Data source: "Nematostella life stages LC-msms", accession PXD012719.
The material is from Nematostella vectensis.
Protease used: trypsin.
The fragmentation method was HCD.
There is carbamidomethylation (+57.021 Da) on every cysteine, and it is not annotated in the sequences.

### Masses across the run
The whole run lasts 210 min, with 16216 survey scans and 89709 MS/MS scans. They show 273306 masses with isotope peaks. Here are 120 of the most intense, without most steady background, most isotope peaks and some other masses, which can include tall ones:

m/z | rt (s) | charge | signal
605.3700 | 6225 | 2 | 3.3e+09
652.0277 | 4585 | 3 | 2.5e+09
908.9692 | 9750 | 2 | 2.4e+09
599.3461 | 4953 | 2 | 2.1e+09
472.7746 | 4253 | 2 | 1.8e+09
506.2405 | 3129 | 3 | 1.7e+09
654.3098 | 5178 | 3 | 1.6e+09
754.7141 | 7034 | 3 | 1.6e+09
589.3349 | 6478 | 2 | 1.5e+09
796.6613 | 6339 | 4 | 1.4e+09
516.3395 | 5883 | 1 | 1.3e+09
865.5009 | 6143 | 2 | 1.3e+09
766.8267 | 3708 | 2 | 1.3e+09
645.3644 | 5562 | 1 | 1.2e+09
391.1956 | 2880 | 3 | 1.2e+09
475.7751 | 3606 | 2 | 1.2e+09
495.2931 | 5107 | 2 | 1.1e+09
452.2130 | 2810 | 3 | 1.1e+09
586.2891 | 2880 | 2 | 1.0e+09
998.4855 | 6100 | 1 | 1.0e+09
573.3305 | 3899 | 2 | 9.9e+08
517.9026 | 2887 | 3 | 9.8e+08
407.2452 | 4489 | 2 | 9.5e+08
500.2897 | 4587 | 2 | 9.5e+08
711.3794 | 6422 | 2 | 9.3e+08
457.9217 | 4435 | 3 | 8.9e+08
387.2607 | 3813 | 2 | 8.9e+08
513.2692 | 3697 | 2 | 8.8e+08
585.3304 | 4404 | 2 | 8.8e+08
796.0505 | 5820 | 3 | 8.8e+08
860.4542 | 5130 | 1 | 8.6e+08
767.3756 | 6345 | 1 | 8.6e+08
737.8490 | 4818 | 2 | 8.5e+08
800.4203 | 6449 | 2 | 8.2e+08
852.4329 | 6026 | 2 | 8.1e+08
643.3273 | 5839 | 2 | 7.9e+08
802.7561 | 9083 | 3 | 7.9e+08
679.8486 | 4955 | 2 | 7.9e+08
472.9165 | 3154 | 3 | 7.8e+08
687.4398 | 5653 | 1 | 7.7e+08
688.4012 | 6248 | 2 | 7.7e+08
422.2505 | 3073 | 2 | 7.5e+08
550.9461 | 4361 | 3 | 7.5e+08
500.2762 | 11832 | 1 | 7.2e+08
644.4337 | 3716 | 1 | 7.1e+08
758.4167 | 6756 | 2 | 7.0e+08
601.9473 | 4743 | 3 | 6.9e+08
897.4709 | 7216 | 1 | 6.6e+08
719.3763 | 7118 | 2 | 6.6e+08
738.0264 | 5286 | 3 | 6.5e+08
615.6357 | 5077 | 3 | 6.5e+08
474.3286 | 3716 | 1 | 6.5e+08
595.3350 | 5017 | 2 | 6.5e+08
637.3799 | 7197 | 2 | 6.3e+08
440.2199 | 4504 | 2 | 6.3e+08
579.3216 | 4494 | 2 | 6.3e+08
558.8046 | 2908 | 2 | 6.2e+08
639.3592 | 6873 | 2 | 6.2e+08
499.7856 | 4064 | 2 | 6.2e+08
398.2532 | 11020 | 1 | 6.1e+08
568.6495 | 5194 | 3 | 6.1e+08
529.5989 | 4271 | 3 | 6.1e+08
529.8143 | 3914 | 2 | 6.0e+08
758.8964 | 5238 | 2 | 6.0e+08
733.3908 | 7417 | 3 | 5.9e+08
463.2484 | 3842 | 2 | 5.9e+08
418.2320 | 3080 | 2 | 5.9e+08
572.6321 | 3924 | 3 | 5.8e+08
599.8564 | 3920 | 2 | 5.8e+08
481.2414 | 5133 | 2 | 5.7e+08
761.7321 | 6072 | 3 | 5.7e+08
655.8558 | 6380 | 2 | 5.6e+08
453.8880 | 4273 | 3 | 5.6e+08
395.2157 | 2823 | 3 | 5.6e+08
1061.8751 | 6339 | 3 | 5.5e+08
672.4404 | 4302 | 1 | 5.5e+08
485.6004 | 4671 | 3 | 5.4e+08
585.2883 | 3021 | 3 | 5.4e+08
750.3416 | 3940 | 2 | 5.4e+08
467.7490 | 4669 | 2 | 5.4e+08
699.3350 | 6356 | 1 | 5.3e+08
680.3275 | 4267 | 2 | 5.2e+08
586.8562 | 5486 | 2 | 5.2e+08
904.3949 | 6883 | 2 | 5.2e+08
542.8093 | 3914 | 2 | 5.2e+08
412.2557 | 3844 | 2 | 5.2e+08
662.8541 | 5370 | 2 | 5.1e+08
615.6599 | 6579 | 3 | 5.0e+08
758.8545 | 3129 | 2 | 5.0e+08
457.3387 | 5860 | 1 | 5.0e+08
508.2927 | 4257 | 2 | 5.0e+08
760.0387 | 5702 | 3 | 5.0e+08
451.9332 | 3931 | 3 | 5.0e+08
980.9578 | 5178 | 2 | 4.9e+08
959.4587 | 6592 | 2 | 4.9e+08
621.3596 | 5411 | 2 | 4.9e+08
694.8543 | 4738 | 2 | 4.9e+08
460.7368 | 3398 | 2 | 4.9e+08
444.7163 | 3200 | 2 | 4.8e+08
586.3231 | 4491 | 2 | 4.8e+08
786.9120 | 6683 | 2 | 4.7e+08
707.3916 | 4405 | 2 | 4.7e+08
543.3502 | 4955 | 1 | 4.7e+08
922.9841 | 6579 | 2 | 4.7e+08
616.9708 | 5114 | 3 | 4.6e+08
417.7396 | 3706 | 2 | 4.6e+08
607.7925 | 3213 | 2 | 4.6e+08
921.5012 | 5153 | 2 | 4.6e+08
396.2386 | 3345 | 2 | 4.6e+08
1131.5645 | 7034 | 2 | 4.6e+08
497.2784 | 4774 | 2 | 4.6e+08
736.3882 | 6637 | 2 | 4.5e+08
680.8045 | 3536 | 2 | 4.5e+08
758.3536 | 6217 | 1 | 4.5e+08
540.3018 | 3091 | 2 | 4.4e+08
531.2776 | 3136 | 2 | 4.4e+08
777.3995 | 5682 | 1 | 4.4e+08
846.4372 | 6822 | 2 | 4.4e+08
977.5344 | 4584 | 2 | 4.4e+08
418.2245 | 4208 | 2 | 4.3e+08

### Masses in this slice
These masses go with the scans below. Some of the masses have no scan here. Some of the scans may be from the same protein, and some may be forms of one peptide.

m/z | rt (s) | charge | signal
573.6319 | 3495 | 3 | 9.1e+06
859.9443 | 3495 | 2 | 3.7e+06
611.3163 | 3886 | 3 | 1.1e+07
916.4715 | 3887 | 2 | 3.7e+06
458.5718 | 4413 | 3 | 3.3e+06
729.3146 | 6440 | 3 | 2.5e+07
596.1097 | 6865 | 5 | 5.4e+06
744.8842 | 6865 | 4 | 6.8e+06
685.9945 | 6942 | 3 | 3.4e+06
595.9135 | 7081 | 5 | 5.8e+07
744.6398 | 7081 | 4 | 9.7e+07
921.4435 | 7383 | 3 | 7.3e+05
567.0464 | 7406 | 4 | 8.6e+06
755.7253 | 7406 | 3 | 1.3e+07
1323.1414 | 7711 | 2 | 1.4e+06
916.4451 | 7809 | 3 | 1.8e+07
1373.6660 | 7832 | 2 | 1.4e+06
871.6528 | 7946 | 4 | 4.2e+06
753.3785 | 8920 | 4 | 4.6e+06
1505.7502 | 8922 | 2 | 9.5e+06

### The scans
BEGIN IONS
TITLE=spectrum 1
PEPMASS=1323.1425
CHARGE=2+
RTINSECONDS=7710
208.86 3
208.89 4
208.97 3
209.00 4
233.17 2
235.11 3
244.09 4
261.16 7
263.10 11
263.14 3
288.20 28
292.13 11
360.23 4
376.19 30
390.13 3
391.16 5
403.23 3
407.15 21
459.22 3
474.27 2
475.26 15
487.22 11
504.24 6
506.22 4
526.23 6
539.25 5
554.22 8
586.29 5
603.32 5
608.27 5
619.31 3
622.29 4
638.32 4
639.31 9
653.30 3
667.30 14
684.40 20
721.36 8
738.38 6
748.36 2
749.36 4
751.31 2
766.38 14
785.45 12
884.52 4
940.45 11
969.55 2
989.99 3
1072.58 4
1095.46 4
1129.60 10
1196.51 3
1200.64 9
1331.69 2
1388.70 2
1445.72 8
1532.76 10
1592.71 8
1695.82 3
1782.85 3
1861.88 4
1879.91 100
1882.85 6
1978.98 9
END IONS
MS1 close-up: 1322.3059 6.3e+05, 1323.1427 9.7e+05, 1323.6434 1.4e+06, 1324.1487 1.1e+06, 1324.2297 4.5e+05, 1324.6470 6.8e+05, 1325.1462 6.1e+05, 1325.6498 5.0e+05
Rank 1: YQDFLVPSYSGGMAGGMVTPIADIR [secure]
Peak identities:
288.20 → y2
403.23 → y3
474.27 → y4
684.40 → y6
785.45 → y7
884.52 → y8
1072.58 → y10
1129.60 → y11
1200.64 → y12
1331.69 → y13
1388.70 → y14
1445.72 → y15
1532.76 → y16
1695.82 → y17
1782.85 → y18
1879.91 → y19
940.45 → y19++
1978.98 → y20
989.99 → y20++
292.13 → b2
407.15 → b3
554.22 → b4
667.30 → b5
766.38 → b6
1861.88 → y19-H2O
390.13 → b3-NH3
748.36 → b6-H2O
749.36 → b6-NH3
526.23 → a4
639.31 → a5
738.38 → a6
233.17 → int FL-CO
235.11 → int DF-CO
244.09 → int QD
261.16 → int FL
263.10 → int DF
360.23 → int FLV
376.19 → int DFL
475.26 → int DFLV
504.24 → int QDFL

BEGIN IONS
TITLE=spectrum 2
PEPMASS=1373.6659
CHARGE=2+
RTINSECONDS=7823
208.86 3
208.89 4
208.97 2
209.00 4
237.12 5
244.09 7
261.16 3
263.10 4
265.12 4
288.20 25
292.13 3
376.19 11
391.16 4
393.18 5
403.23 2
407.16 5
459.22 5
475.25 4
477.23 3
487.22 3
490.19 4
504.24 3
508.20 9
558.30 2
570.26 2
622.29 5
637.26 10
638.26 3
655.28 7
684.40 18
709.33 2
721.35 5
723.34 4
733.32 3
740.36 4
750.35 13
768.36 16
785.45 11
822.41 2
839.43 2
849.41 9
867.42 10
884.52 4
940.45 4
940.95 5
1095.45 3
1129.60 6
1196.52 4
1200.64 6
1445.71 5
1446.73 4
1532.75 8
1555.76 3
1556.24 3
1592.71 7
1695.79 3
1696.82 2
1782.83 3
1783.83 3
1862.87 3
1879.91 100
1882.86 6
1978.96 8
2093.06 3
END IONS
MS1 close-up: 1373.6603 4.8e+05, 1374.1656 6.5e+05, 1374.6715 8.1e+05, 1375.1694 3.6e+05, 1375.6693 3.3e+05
Against scan 1, this peptide measures about 101.05 Da heavier. Recurring here: scan 1's y7, y8, y11, y12, y16, y19, y19++ and y20. Shifted by that mass: that scan's b2 to 393.18 (b3 here), b3 to 508.20 (b4 here), b4 to 655.28 (b5 here), b5 to 768.36 (b6 here), b6 to 867.42 (b7 here).
Rank 1: TYQDFLVPSYSGGMAGGMVTPIADIR [secure]
Peak identities:
288.20 → y2
403.23 → y3
684.40 → y6
785.45 → y7
884.52 → y8
1129.60 → y11
1200.64 → y12
1532.75 → y16
1879.91 → y19
940.45 → y19++
1978.96 → y20
265.12 → b2
393.18 → b3
508.20 → b4
655.28 → b5
768.36 → b6
867.42 → b7
1862.87 → y19-NH3
490.19 → b4-H2O
637.26 → b5-H2O
750.35 → b6-H2O
849.41 → b7-H2O
237.12 → a2
740.36 → a6
839.43 → a7
244.09 → int QD
261.16 → int FL
263.10 → int DF
292.13 → int YQ
376.19 → int DFL
391.16 → int QDF
407.16 → int YQD
475.25 → int DFLV
504.24 → int QDFL
940.95 → y19++ M+1

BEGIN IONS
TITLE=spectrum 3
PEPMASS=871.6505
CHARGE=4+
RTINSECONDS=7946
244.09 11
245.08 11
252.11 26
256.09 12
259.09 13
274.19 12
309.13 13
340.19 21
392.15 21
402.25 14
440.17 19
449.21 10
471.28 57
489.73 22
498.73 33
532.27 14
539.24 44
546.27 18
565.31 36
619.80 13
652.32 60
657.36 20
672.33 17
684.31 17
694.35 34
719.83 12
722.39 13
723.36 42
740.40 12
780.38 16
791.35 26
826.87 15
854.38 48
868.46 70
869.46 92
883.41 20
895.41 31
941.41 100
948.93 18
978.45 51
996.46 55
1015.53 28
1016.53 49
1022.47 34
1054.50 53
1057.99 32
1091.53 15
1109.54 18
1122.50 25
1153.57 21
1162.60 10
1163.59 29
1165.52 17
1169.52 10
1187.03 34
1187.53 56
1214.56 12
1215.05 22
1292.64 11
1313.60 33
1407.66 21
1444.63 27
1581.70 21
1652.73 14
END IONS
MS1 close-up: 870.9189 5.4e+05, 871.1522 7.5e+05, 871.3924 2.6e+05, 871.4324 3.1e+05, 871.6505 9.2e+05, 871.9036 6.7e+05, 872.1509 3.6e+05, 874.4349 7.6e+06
Rank 1: NHGMVIAGDTIEEAFMLAHMCVLSCEYQVR at M+2 [secure]
Peak identities:
274.19 → y2
402.25 → y3
565.31 → y4
694.35 → y5
854.38 → y6
941.41 → y7
1054.50 → y8
1153.57 → y9
1313.60 → y10
1444.63 → y11
1581.70 → y12
791.35 → y12++
1652.73 → y13
826.87 → y13++
883.41 → y14++
948.93 → y15++
1022.47 → y16++
1057.99 → y17++
1122.50 → y18++
1187.03 → y19++
252.11 → b2
309.13 → b3
440.17 → b4
539.24 → b5
652.32 → b6
723.36 → b7
780.38 → b8
895.41 → b9
996.46 → b10
498.73 → b10++
1109.54 → b11
619.80 → b12++
684.31 → b13++
719.83 → b14++
1214.56 → b22++
978.45 → b10-H2O
489.73 → b10-H2O++
1091.53 → b11-H2O
546.27 → b11-H2O++
244.09 → int AGD
259.09 → int EE
1187.53 → y19++ M+1

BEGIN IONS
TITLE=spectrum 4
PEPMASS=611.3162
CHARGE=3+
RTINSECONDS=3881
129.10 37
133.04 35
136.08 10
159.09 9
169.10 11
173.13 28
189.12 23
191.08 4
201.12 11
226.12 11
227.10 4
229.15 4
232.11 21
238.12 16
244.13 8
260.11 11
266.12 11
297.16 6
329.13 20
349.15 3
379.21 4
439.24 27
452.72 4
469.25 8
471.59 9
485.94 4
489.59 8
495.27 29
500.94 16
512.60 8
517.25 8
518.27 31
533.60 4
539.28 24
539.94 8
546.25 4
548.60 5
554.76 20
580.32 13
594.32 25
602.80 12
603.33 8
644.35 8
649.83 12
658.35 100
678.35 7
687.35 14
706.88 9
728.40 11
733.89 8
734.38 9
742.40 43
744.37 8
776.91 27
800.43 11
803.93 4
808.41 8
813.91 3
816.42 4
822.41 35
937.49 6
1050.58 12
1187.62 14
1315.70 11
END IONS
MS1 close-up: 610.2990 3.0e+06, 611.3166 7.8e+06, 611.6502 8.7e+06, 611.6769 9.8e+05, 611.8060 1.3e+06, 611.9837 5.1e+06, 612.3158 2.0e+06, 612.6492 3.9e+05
Rank 1: KDIACVIHIHQPACVA [secure]
Peak identities:
189.12 → y2
349.15 → y3
517.25 → y5
244.13 → b2
687.35 → b6
800.43 → b7
937.49 → b8
469.25 → b8++
1050.58 → b9
1187.62 → b10
594.32 → b10++
1315.70 → b11
658.35 → b11++
706.88 → b12++
742.40 → b13++
822.41 → b14++
226.12 → b2-H2O
227.10 → b2-NH3
649.83 → b11-NH3++
733.89 → b13-NH3++
813.91 → b14-NH3++
297.16 → int QPA
329.13 → int PAC
379.21 → int IHQ
133.04 → imm. C(cam)
734.38 → b13-NH3++ M+1

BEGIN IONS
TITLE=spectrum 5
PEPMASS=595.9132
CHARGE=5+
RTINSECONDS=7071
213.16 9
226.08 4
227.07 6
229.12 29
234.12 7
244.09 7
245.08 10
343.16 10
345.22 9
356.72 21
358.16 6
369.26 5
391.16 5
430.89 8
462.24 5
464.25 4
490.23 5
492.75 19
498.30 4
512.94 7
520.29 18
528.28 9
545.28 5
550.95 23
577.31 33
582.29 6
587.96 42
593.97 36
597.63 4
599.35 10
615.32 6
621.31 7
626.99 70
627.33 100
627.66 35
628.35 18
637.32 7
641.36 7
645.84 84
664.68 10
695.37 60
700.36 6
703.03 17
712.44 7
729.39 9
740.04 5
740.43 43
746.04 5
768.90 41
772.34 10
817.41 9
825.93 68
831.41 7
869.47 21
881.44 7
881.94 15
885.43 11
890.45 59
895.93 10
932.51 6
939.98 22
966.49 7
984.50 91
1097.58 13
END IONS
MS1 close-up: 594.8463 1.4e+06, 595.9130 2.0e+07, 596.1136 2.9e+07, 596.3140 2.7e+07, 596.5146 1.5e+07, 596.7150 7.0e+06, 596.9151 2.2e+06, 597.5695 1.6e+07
Rank 1: VLREELEDIVENFVHNGPRPASEGIR [secure]
Peak identities:
345.22 → y3
729.39 → y7
520.29 → y10++
577.31 → y11++
645.84 → y12++
430.89 → y12+++
695.37 → y13++
768.90 → y14++
512.94 → y14+++
825.93 → y15++
550.95 → y15+++
890.45 → y16++
593.97 → y16+++
939.98 → y17++
626.99 → y17+++
664.68 → y18+++
703.03 → y19+++
746.04 → y20+++
213.16 → b2
369.26 → b3
498.30 → b4
740.43 → b6
869.47 → b7
984.50 → b8
492.75 → b8++
1097.58 → b9
637.32 → y12-NH3++
817.41 → y15-NH3++
881.44 → y16-H2O++
881.94 → y16-NH3++
966.49 → b8-H2O
712.44 → a6
226.08 → int EN-H2O
227.07 → int ED-H2O
229.12 → int DI
244.09 → int EN
245.08 → int ED
343.16 → int VEN
358.16 → int LED
391.16 → int ENF
490.23 → int VENF
528.28 → int LREE

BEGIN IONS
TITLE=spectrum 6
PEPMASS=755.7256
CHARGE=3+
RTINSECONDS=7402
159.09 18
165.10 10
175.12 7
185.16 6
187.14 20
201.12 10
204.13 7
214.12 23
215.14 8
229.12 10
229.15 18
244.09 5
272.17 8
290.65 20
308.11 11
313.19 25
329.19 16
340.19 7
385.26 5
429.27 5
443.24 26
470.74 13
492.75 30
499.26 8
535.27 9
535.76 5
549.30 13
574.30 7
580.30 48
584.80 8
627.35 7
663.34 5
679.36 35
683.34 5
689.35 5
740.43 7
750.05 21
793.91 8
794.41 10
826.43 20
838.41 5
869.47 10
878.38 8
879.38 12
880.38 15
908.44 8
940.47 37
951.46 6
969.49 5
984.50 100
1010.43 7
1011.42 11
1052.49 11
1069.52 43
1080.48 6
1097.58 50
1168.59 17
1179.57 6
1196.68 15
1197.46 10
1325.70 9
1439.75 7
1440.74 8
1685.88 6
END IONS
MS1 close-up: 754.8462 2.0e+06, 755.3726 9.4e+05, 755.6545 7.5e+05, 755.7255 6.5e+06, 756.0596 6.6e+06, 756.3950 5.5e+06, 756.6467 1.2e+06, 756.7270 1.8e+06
Against scan 5, this peptide measures about 710.37 Da lighter. The peaks in common include that scan's b6, b7, b8, b8++ and b9. Shifted by that mass, divided by the ion's charge: scan 5's y10++ to 165.10 (y3++ here), y12++ to 290.65 (y5++ here), y13++ to 340.19 (y6++ here), y15++ to 470.74 (y8++ here), y16++ to 535.27 (y9++ here).
Rank 1: VLREELEDIVENFVHNGPR [secure]
Peak identities:
175.12 → y1
272.17 → y2
329.19 → y3
165.10 → y3++
443.24 → y4
580.30 → y5
290.65 → y5++
679.36 → y6
340.19 → y6++
826.43 → y7
940.47 → y8
470.74 → y8++
1069.52 → y9
535.27 → y9++
1168.59 → y10
584.80 → y10++
740.43 → b6
869.47 → b7
984.50 → b8
492.75 → b8++
1097.58 → b9
549.30 → b9++
1325.70 → b11
1439.75 → b12
793.91 → b13++
1685.88 → b14
1052.49 → y9-NH3
185.16 → a2
750.05 → prec-NH3+++
201.12 → int DI-CO
229.12 → int DI
244.09 → int EN
794.41 → b13++ M+1
1440.74 → b12 M+1

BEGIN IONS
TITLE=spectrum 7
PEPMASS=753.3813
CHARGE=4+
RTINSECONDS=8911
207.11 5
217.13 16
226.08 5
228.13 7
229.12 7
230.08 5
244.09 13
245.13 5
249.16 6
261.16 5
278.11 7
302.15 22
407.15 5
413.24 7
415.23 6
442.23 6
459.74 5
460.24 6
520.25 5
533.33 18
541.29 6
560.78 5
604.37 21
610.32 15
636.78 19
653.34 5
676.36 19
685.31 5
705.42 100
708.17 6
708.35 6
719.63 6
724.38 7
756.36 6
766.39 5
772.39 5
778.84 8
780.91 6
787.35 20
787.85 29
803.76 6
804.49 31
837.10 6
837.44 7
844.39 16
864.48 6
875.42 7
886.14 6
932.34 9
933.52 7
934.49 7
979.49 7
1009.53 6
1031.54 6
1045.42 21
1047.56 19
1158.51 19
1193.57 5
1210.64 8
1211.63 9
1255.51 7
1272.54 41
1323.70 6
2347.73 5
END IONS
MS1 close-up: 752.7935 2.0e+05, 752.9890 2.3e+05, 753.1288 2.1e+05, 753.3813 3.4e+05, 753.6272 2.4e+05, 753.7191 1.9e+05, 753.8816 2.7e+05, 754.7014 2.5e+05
Rank 1: ASNDEDHYLLNPFGLLYNEVTASSLVK at M+1 [secure]
Peak identities:
533.33 → y5
604.37 → y6
705.42 → y7
804.49 → y8
933.52 → y9
1047.56 → y10
1210.64 → y11
1323.70 → y12
932.34 → b8
1045.42 → b9
1158.51 → b10
1272.54 → b11
636.78 → b11++
685.31 → b12++
787.35 → b14++
653.34 → y12-H2O++
1255.51 → b11-NH3
778.84 → b14-NH3++
245.13 → a3
226.08 → int NE-H2O
228.13 → int LN
229.12 → int EV
230.08 → int ND
244.09 → int NE
278.11 → int YN
302.15 → int PFG
407.15 → int YNE
415.23 → int PFGL
787.85 → b14++ M+1

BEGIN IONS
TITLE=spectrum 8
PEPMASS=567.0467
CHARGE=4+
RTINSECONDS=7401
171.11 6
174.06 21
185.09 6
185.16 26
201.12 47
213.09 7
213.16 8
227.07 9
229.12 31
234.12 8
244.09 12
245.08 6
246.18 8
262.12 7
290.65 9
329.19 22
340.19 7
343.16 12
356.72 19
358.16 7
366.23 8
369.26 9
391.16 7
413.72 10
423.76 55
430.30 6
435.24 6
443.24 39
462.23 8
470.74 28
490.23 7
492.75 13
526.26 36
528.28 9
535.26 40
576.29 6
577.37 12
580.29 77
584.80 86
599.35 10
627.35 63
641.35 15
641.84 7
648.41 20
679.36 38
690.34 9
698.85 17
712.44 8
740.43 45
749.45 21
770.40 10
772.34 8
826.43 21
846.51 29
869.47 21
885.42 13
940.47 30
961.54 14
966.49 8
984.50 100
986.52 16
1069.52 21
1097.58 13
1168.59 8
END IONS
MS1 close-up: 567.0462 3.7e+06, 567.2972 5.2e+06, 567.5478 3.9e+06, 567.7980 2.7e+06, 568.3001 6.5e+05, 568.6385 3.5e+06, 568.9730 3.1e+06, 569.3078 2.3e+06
The same neutral mass as scan 6, at another charge and at about the same time. Recurring here: that scan's y6++, y7, y8, y8++, y9, y9++, y10 and y10++.
Rank 1: VLREELEDIVENFVHNGPR [secure]
Peak identities:
329.19 → y3
443.24 → y4
580.29 → y5
290.65 → y5++
679.36 → y6
340.19 → y6++
826.43 → y7
413.72 → y7++
940.47 → y8
470.74 → y8++
1069.52 → y9
535.26 → y9++
1168.59 → y10
584.80 → y10++
698.85 → y12++
213.16 → b2
369.26 → b3
627.35 → b5
740.43 → b6
869.47 → b7
435.24 → b7++
984.50 → b8
492.75 → b8++
1097.58 → b9
462.23 → y8-NH3++
526.26 → y9-H2O++
576.29 → y10-NH3++
690.34 → y12-NH3++
966.49 → b8-H2O
185.16 → a2
599.35 → a5
712.44 → a6
201.12 → int DI-CO
227.07 → int ED-H2O
229.12 → int DI
234.12 → int NF-CO
244.09 → int EN
245.08 → int ED
262.12 → int NF
343.16 → int VEN
358.16 → int LED
391.16 → int ENF
490.23 → int VENF
528.28 → int LREE

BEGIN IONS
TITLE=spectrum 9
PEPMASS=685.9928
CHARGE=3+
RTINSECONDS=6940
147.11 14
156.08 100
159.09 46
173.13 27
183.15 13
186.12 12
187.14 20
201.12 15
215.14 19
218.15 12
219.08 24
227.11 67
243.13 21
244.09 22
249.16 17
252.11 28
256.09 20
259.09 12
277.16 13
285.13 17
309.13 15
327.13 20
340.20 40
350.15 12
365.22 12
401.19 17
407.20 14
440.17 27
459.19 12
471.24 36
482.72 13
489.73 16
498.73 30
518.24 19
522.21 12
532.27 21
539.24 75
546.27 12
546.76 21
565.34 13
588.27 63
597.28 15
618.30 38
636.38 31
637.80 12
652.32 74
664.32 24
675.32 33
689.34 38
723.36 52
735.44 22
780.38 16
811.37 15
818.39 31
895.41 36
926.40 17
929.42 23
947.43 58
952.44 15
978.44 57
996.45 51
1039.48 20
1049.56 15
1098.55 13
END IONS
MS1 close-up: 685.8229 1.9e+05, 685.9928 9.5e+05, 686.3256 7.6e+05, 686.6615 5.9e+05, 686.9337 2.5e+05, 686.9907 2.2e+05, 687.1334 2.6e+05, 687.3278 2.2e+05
Rank 1: NHGMVIAGDTIEEAFMLAH [secure]
Peak identities:
156.08 → y1
227.11 → y2
340.20 → y3
471.24 → y4
618.30 → y5
689.34 → y6
818.39 → y7
947.43 → y8
252.11 → b2
309.13 → b3
440.17 → b4
539.24 → b5
652.32 → b6
723.36 → b7
780.38 → b8
895.41 → b9
996.45 → b10
498.73 → b10++
929.42 → y8-H2O
522.21 → b5-NH3
978.44 → b10-H2O
489.73 → b10-H2O++
546.27 → b11-H2O++
546.76 → b11-NH3++
187.14 → int TI-CO
215.14 → int TI
243.13 → int IE
244.09 → int AGD
259.09 → int EE
350.15 → int AFM

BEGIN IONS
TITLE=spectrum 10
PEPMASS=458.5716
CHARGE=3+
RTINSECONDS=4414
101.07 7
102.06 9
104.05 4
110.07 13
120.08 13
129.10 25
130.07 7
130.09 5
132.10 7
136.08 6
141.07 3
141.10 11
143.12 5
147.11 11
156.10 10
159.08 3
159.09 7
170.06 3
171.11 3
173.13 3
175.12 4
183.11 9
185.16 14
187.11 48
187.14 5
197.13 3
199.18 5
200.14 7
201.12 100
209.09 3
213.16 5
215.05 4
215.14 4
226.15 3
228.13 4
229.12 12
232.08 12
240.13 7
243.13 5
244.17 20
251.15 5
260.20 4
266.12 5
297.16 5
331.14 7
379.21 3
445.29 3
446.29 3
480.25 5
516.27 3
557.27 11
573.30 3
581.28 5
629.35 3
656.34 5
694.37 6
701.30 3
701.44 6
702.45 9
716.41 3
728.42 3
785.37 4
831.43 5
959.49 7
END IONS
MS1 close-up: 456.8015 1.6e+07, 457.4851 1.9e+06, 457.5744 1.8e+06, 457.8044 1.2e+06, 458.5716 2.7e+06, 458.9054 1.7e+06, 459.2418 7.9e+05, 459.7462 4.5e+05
Rank 1: no peptide assigned

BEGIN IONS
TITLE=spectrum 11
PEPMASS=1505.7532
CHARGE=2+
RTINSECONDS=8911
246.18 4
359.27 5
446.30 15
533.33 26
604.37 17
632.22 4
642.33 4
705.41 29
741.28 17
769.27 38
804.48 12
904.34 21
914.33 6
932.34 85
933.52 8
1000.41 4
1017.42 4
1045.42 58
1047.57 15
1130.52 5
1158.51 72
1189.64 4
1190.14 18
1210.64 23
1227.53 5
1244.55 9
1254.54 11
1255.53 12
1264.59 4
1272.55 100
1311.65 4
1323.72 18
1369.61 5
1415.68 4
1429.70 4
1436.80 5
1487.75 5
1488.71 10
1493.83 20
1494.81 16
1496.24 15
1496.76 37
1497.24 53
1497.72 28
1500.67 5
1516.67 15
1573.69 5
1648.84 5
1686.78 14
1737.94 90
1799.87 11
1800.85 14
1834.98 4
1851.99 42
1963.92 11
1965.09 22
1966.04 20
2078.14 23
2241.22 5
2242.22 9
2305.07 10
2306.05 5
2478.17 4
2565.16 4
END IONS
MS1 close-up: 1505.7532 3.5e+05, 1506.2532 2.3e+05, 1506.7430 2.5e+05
Rank 1: ASNDEDHYLLNPFGLLYNEVTASSLVK at M+1 [secure]
Peak identities:
246.18 → y2
359.27 → y3
446.30 → y4
533.33 → y5
604.37 → y6
705.41 → y7
804.48 → y8
933.52 → y9
1047.57 → y10
1210.64 → y11
1323.72 → y12
1436.80 → y13
1493.83 → y14
1737.94 → y16
1851.99 → y17
1965.09 → y18
2078.14 → y19
2241.22 → y20
1189.64 → y21++
632.22 → b6
769.27 → b7
932.34 → b8
1045.42 → b9
1158.51 → b10
1272.55 → b11
1369.61 → b12
1516.67 → b13
1573.69 → b14
1686.78 → b15
1799.87 → b16
2305.07 → b20
1834.98 → y17-NH3
914.33 → b8-H2O
1254.54 → b11-H2O
1255.53 → b11-NH3
741.28 → a7
904.34 → a8
1017.42 → a9
1244.55 → a11
1496.24 → prec-H2O++
1190.14 → y21++ M+1
2242.22 → y20 M+1

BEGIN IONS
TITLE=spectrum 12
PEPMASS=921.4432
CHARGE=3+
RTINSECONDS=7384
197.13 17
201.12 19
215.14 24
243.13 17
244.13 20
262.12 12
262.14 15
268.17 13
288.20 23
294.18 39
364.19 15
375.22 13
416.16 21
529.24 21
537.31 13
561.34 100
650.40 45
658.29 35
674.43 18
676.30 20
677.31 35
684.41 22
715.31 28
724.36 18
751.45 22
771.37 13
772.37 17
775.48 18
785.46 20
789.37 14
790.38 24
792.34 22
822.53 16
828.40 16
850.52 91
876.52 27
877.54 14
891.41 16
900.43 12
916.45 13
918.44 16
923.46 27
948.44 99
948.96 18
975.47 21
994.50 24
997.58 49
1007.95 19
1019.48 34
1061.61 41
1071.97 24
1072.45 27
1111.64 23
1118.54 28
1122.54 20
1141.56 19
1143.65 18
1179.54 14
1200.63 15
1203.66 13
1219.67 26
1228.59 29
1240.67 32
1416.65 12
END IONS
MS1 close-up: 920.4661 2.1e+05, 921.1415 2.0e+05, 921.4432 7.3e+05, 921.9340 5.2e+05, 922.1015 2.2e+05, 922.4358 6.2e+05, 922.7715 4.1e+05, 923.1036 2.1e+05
Rank 1: TYQDFLVPSYSGGM[Oxidation]AGGMVTPIADIR [uncertain]; or TYQDFLVPSYSGGMAGGM[Oxidation]VTPIADIR [outside chance]
Same sequence; the site is what is uncertain.
Peak identities (top candidate):
288.20 → y2
294.18 → y5++
684.41 → y6
785.46 → y7
1200.63 → y12
948.44 → y19++
891.41 → y18-NH3++
916.45 → y19-CH4SO++

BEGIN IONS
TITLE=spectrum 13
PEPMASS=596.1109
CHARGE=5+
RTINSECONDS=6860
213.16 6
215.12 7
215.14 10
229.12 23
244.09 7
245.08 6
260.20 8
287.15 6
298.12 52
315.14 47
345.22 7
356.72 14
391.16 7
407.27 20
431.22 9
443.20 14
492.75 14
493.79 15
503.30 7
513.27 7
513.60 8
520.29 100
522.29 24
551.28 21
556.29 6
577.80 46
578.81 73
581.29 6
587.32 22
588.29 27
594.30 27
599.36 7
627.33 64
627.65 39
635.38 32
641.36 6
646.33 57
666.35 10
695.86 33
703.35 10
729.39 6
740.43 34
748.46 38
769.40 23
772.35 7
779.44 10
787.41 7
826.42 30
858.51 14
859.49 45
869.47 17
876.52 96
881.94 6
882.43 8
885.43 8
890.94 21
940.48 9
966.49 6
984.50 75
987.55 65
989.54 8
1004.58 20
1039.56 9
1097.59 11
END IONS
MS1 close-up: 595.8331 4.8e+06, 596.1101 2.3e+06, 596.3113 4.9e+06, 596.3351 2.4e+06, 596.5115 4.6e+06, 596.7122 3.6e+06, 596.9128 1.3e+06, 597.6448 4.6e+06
Compared with scan 5, this peptide measures about 0.99 Da heavier. Shared peaks include that scan's b6, b7, b8, b8++, b9, y3, y7 and y10++. Moved by the same mass, divided by the ion's charge: that scan's y11++ to 577.80, y12++ to 646.33, y12+++ to 431.22, y13++ to 695.86, y14++ to 769.40.
Rank 1: VLREELEDIVENFVHN[Deamidated]GPRPASEGIR [secure]
Peak identities:
345.22 → y3
729.39 → y7
1039.56 → y10
520.29 → y10++
577.80 → y11++
646.33 → y12++
431.22 → y12+++
695.86 → y13++
769.40 → y14++
513.27 → y14+++
826.42 → y15++
551.28 → y15+++
890.94 → y16++
594.30 → y16+++
940.48 → y17++
703.35 → y19+++
213.16 → b2
740.43 → b6
869.47 → b7
984.50 → b8
492.75 → b8++
1097.59 → b9
881.94 → y16-H2O++
882.43 → y16-NH3++
966.49 → b8-H2O
229.12 → int DI
244.09 → int EN
245.08 → int ED
391.16 → int ENF
513.60 → y14+++ M+1

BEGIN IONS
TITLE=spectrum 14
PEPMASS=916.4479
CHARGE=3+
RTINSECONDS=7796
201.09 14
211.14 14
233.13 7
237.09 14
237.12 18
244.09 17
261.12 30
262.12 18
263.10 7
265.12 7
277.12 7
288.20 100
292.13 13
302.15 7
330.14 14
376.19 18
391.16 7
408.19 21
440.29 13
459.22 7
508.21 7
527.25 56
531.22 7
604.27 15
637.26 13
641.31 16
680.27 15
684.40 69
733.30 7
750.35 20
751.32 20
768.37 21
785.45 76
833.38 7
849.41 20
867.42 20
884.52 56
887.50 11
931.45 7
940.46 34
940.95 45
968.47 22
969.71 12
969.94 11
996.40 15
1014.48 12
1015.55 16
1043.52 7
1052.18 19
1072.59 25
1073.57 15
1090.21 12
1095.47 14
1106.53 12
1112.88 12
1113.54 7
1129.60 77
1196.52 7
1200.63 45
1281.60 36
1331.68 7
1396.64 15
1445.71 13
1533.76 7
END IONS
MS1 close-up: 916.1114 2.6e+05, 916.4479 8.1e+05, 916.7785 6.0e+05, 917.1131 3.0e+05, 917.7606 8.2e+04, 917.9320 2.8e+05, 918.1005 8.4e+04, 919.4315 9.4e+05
Rank 1: TYQDFLVPSYSGGMAGGMVTPIADIR at M+1 [secure]
Peak identities:
288.20 → y2
684.40 → y6
785.45 → y7
884.52 → y8
1015.55 → y9
1072.59 → y10
1129.60 → y11
1200.63 → y12
1331.68 → y13
1445.71 → y15
940.46 → y19++
265.12 → b2
508.21 → b4
768.37 → b6
867.42 → b7
931.45 → y19-H2O++
637.26 → b5-H2O
750.35 → b6-H2O
751.32 → b6-NH3
849.41 → b7-H2O
237.12 → a2
211.14 → int PI
244.09 → int QD
263.10 → int DF
292.13 → int YQ
376.19 → int DFL
391.16 → int QDF
940.95 → y19++ M+1

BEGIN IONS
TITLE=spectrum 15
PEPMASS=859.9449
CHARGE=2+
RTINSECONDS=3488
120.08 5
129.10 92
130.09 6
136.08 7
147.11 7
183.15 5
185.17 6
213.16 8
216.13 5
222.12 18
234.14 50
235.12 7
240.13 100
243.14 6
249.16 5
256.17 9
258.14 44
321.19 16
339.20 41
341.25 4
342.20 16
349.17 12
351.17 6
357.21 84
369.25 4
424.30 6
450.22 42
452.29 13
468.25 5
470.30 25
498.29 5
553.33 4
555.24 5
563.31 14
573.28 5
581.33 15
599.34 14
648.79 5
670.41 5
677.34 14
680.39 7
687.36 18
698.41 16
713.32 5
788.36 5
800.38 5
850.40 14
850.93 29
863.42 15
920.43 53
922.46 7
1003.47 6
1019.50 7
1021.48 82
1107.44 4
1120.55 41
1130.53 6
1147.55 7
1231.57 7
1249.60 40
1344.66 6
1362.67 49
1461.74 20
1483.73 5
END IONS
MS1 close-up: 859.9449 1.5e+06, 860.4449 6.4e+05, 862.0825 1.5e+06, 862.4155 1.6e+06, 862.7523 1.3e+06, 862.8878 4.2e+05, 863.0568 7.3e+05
Rank 1: EKVLEVTGGENITDSK [secure]
Peak identities:
147.11 → y1
234.14 → y2
349.17 → y3
450.22 → y4
677.34 → y6
863.42 → y8
920.43 → y9
1021.48 → y10
1120.55 → y11
1249.60 → y12
1362.67 → y13
1461.74 → y14
258.14 → b2
357.21 → b3
470.30 → b4
599.34 → b5
698.41 → b6
129.10 → y1-H2O
130.09 → y1-NH3
216.13 → y2-H2O
1003.47 → y10-H2O
1231.57 → y12-H2O
1344.66 → y13-H2O
240.13 → b2-H2O
339.20 → b3-H2O
452.29 → b4-H2O
581.33 → b5-H2O
680.39 → b6-H2O
670.41 → a6
850.93 → prec-H2O++
185.17 → int VL-CO
213.16 → int VL
243.14 → int LE
341.25 → int KVL
342.20 → int VLE

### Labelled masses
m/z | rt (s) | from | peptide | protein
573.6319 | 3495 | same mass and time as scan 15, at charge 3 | EKVLEVTGGENITDSK | Class II aldolase/adducin N-terminal domain-containing protein (A7S0I1)
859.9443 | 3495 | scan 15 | EKVLEVTGGENITDSK | Class II aldolase/adducin N-terminal domain-containing protein (A7S0I1)
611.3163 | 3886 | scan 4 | KDIACVIHIHQPACVA | Class II aldolase/adducin N-terminal domain-containing protein (A7S0I1)
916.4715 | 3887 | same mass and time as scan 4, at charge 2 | KDIACVIHIHQPACVA | Class II aldolase/adducin N-terminal domain-containing protein (A7S0I1)
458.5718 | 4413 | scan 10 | unassigned | -
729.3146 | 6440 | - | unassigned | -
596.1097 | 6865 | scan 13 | VLREELEDIVENFVHN[Deamidated]GPRPASEGIR | Class II aldolase/adducin N-terminal domain-containing protein (A7S0I1)
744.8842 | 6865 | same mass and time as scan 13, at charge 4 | VLREELEDIVENFVHN[Deamidated]GPRPASEGIR | Class II aldolase/adducin N-terminal domain-containing protein (A7S0I1)
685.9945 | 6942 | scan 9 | NHGMVIAGDTIEEAFMLAH | Class II aldolase/adducin N-terminal domain-containing protein (A7S0I1)
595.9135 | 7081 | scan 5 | VLREELEDIVENFVHNGPRPASEGIR | Class II aldolase/adducin N-terminal domain-containing protein (A7S0I1)
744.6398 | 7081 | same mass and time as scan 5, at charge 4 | VLREELEDIVENFVHNGPRPASEGIR | Class II aldolase/adducin N-terminal domain-containing protein (A7S0I1)
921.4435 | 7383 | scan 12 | TYQDFLVPSYSGGM[Oxidation]AGGMVTPIADIR (only a guess) | Class II aldolase/adducin N-terminal domain-containing protein (A7S0I1), if the peptide is right
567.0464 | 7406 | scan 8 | VLREELEDIVENFVHNGPR | Class II aldolase/adducin N-terminal domain-containing protein (A7S0I1)
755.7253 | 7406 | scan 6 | VLREELEDIVENFVHNGPR | Class II aldolase/adducin N-terminal domain-containing protein (A7S0I1)
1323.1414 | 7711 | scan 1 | YQDFLVPSYSGGMAGGMVTPIADIR | Class II aldolase/adducin N-terminal domain-containing protein (A7S0I1)
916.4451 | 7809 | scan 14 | TYQDFLVPSYSGGMAGGMVTPIADIR at M+1 | Class II aldolase/adducin N-terminal domain-containing protein (A7S0I1)
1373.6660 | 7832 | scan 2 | TYQDFLVPSYSGGMAGGMVTPIADIR | Class II aldolase/adducin N-terminal domain-containing protein (A7S0I1)
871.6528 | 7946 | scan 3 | NHGMVIAGDTIEEAFMLAHMCVLSCEYQVR at M+2 | Class II aldolase/adducin N-terminal domain-containing protein (A7S0I1)
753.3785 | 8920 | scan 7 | ASNDEDHYLLNPFGLLYNEVTASSLVK at M+1 | Class II aldolase/adducin N-terminal domain-containing protein (A7S0I1)
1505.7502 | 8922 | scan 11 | ASNDEDHYLLNPFGLLYNEVTASSLVK at M+1 | Class II aldolase/adducin N-terminal domain-containing protein (A7S0I1)

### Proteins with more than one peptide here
- Scans 1, 2, 3, 4, 5, 6, 7, 8, 9, 11, 13, 14 and 15: 9 peptides of Class II aldolase/adducin N-terminal domain-containing protein (NEMVEDRAFT_v1g99928, A7S0I1). These scans cover residues 23-74, 116-142, 175-190, 244-273 and 291-306 of its 328 residues. Scan 12 may belong here too.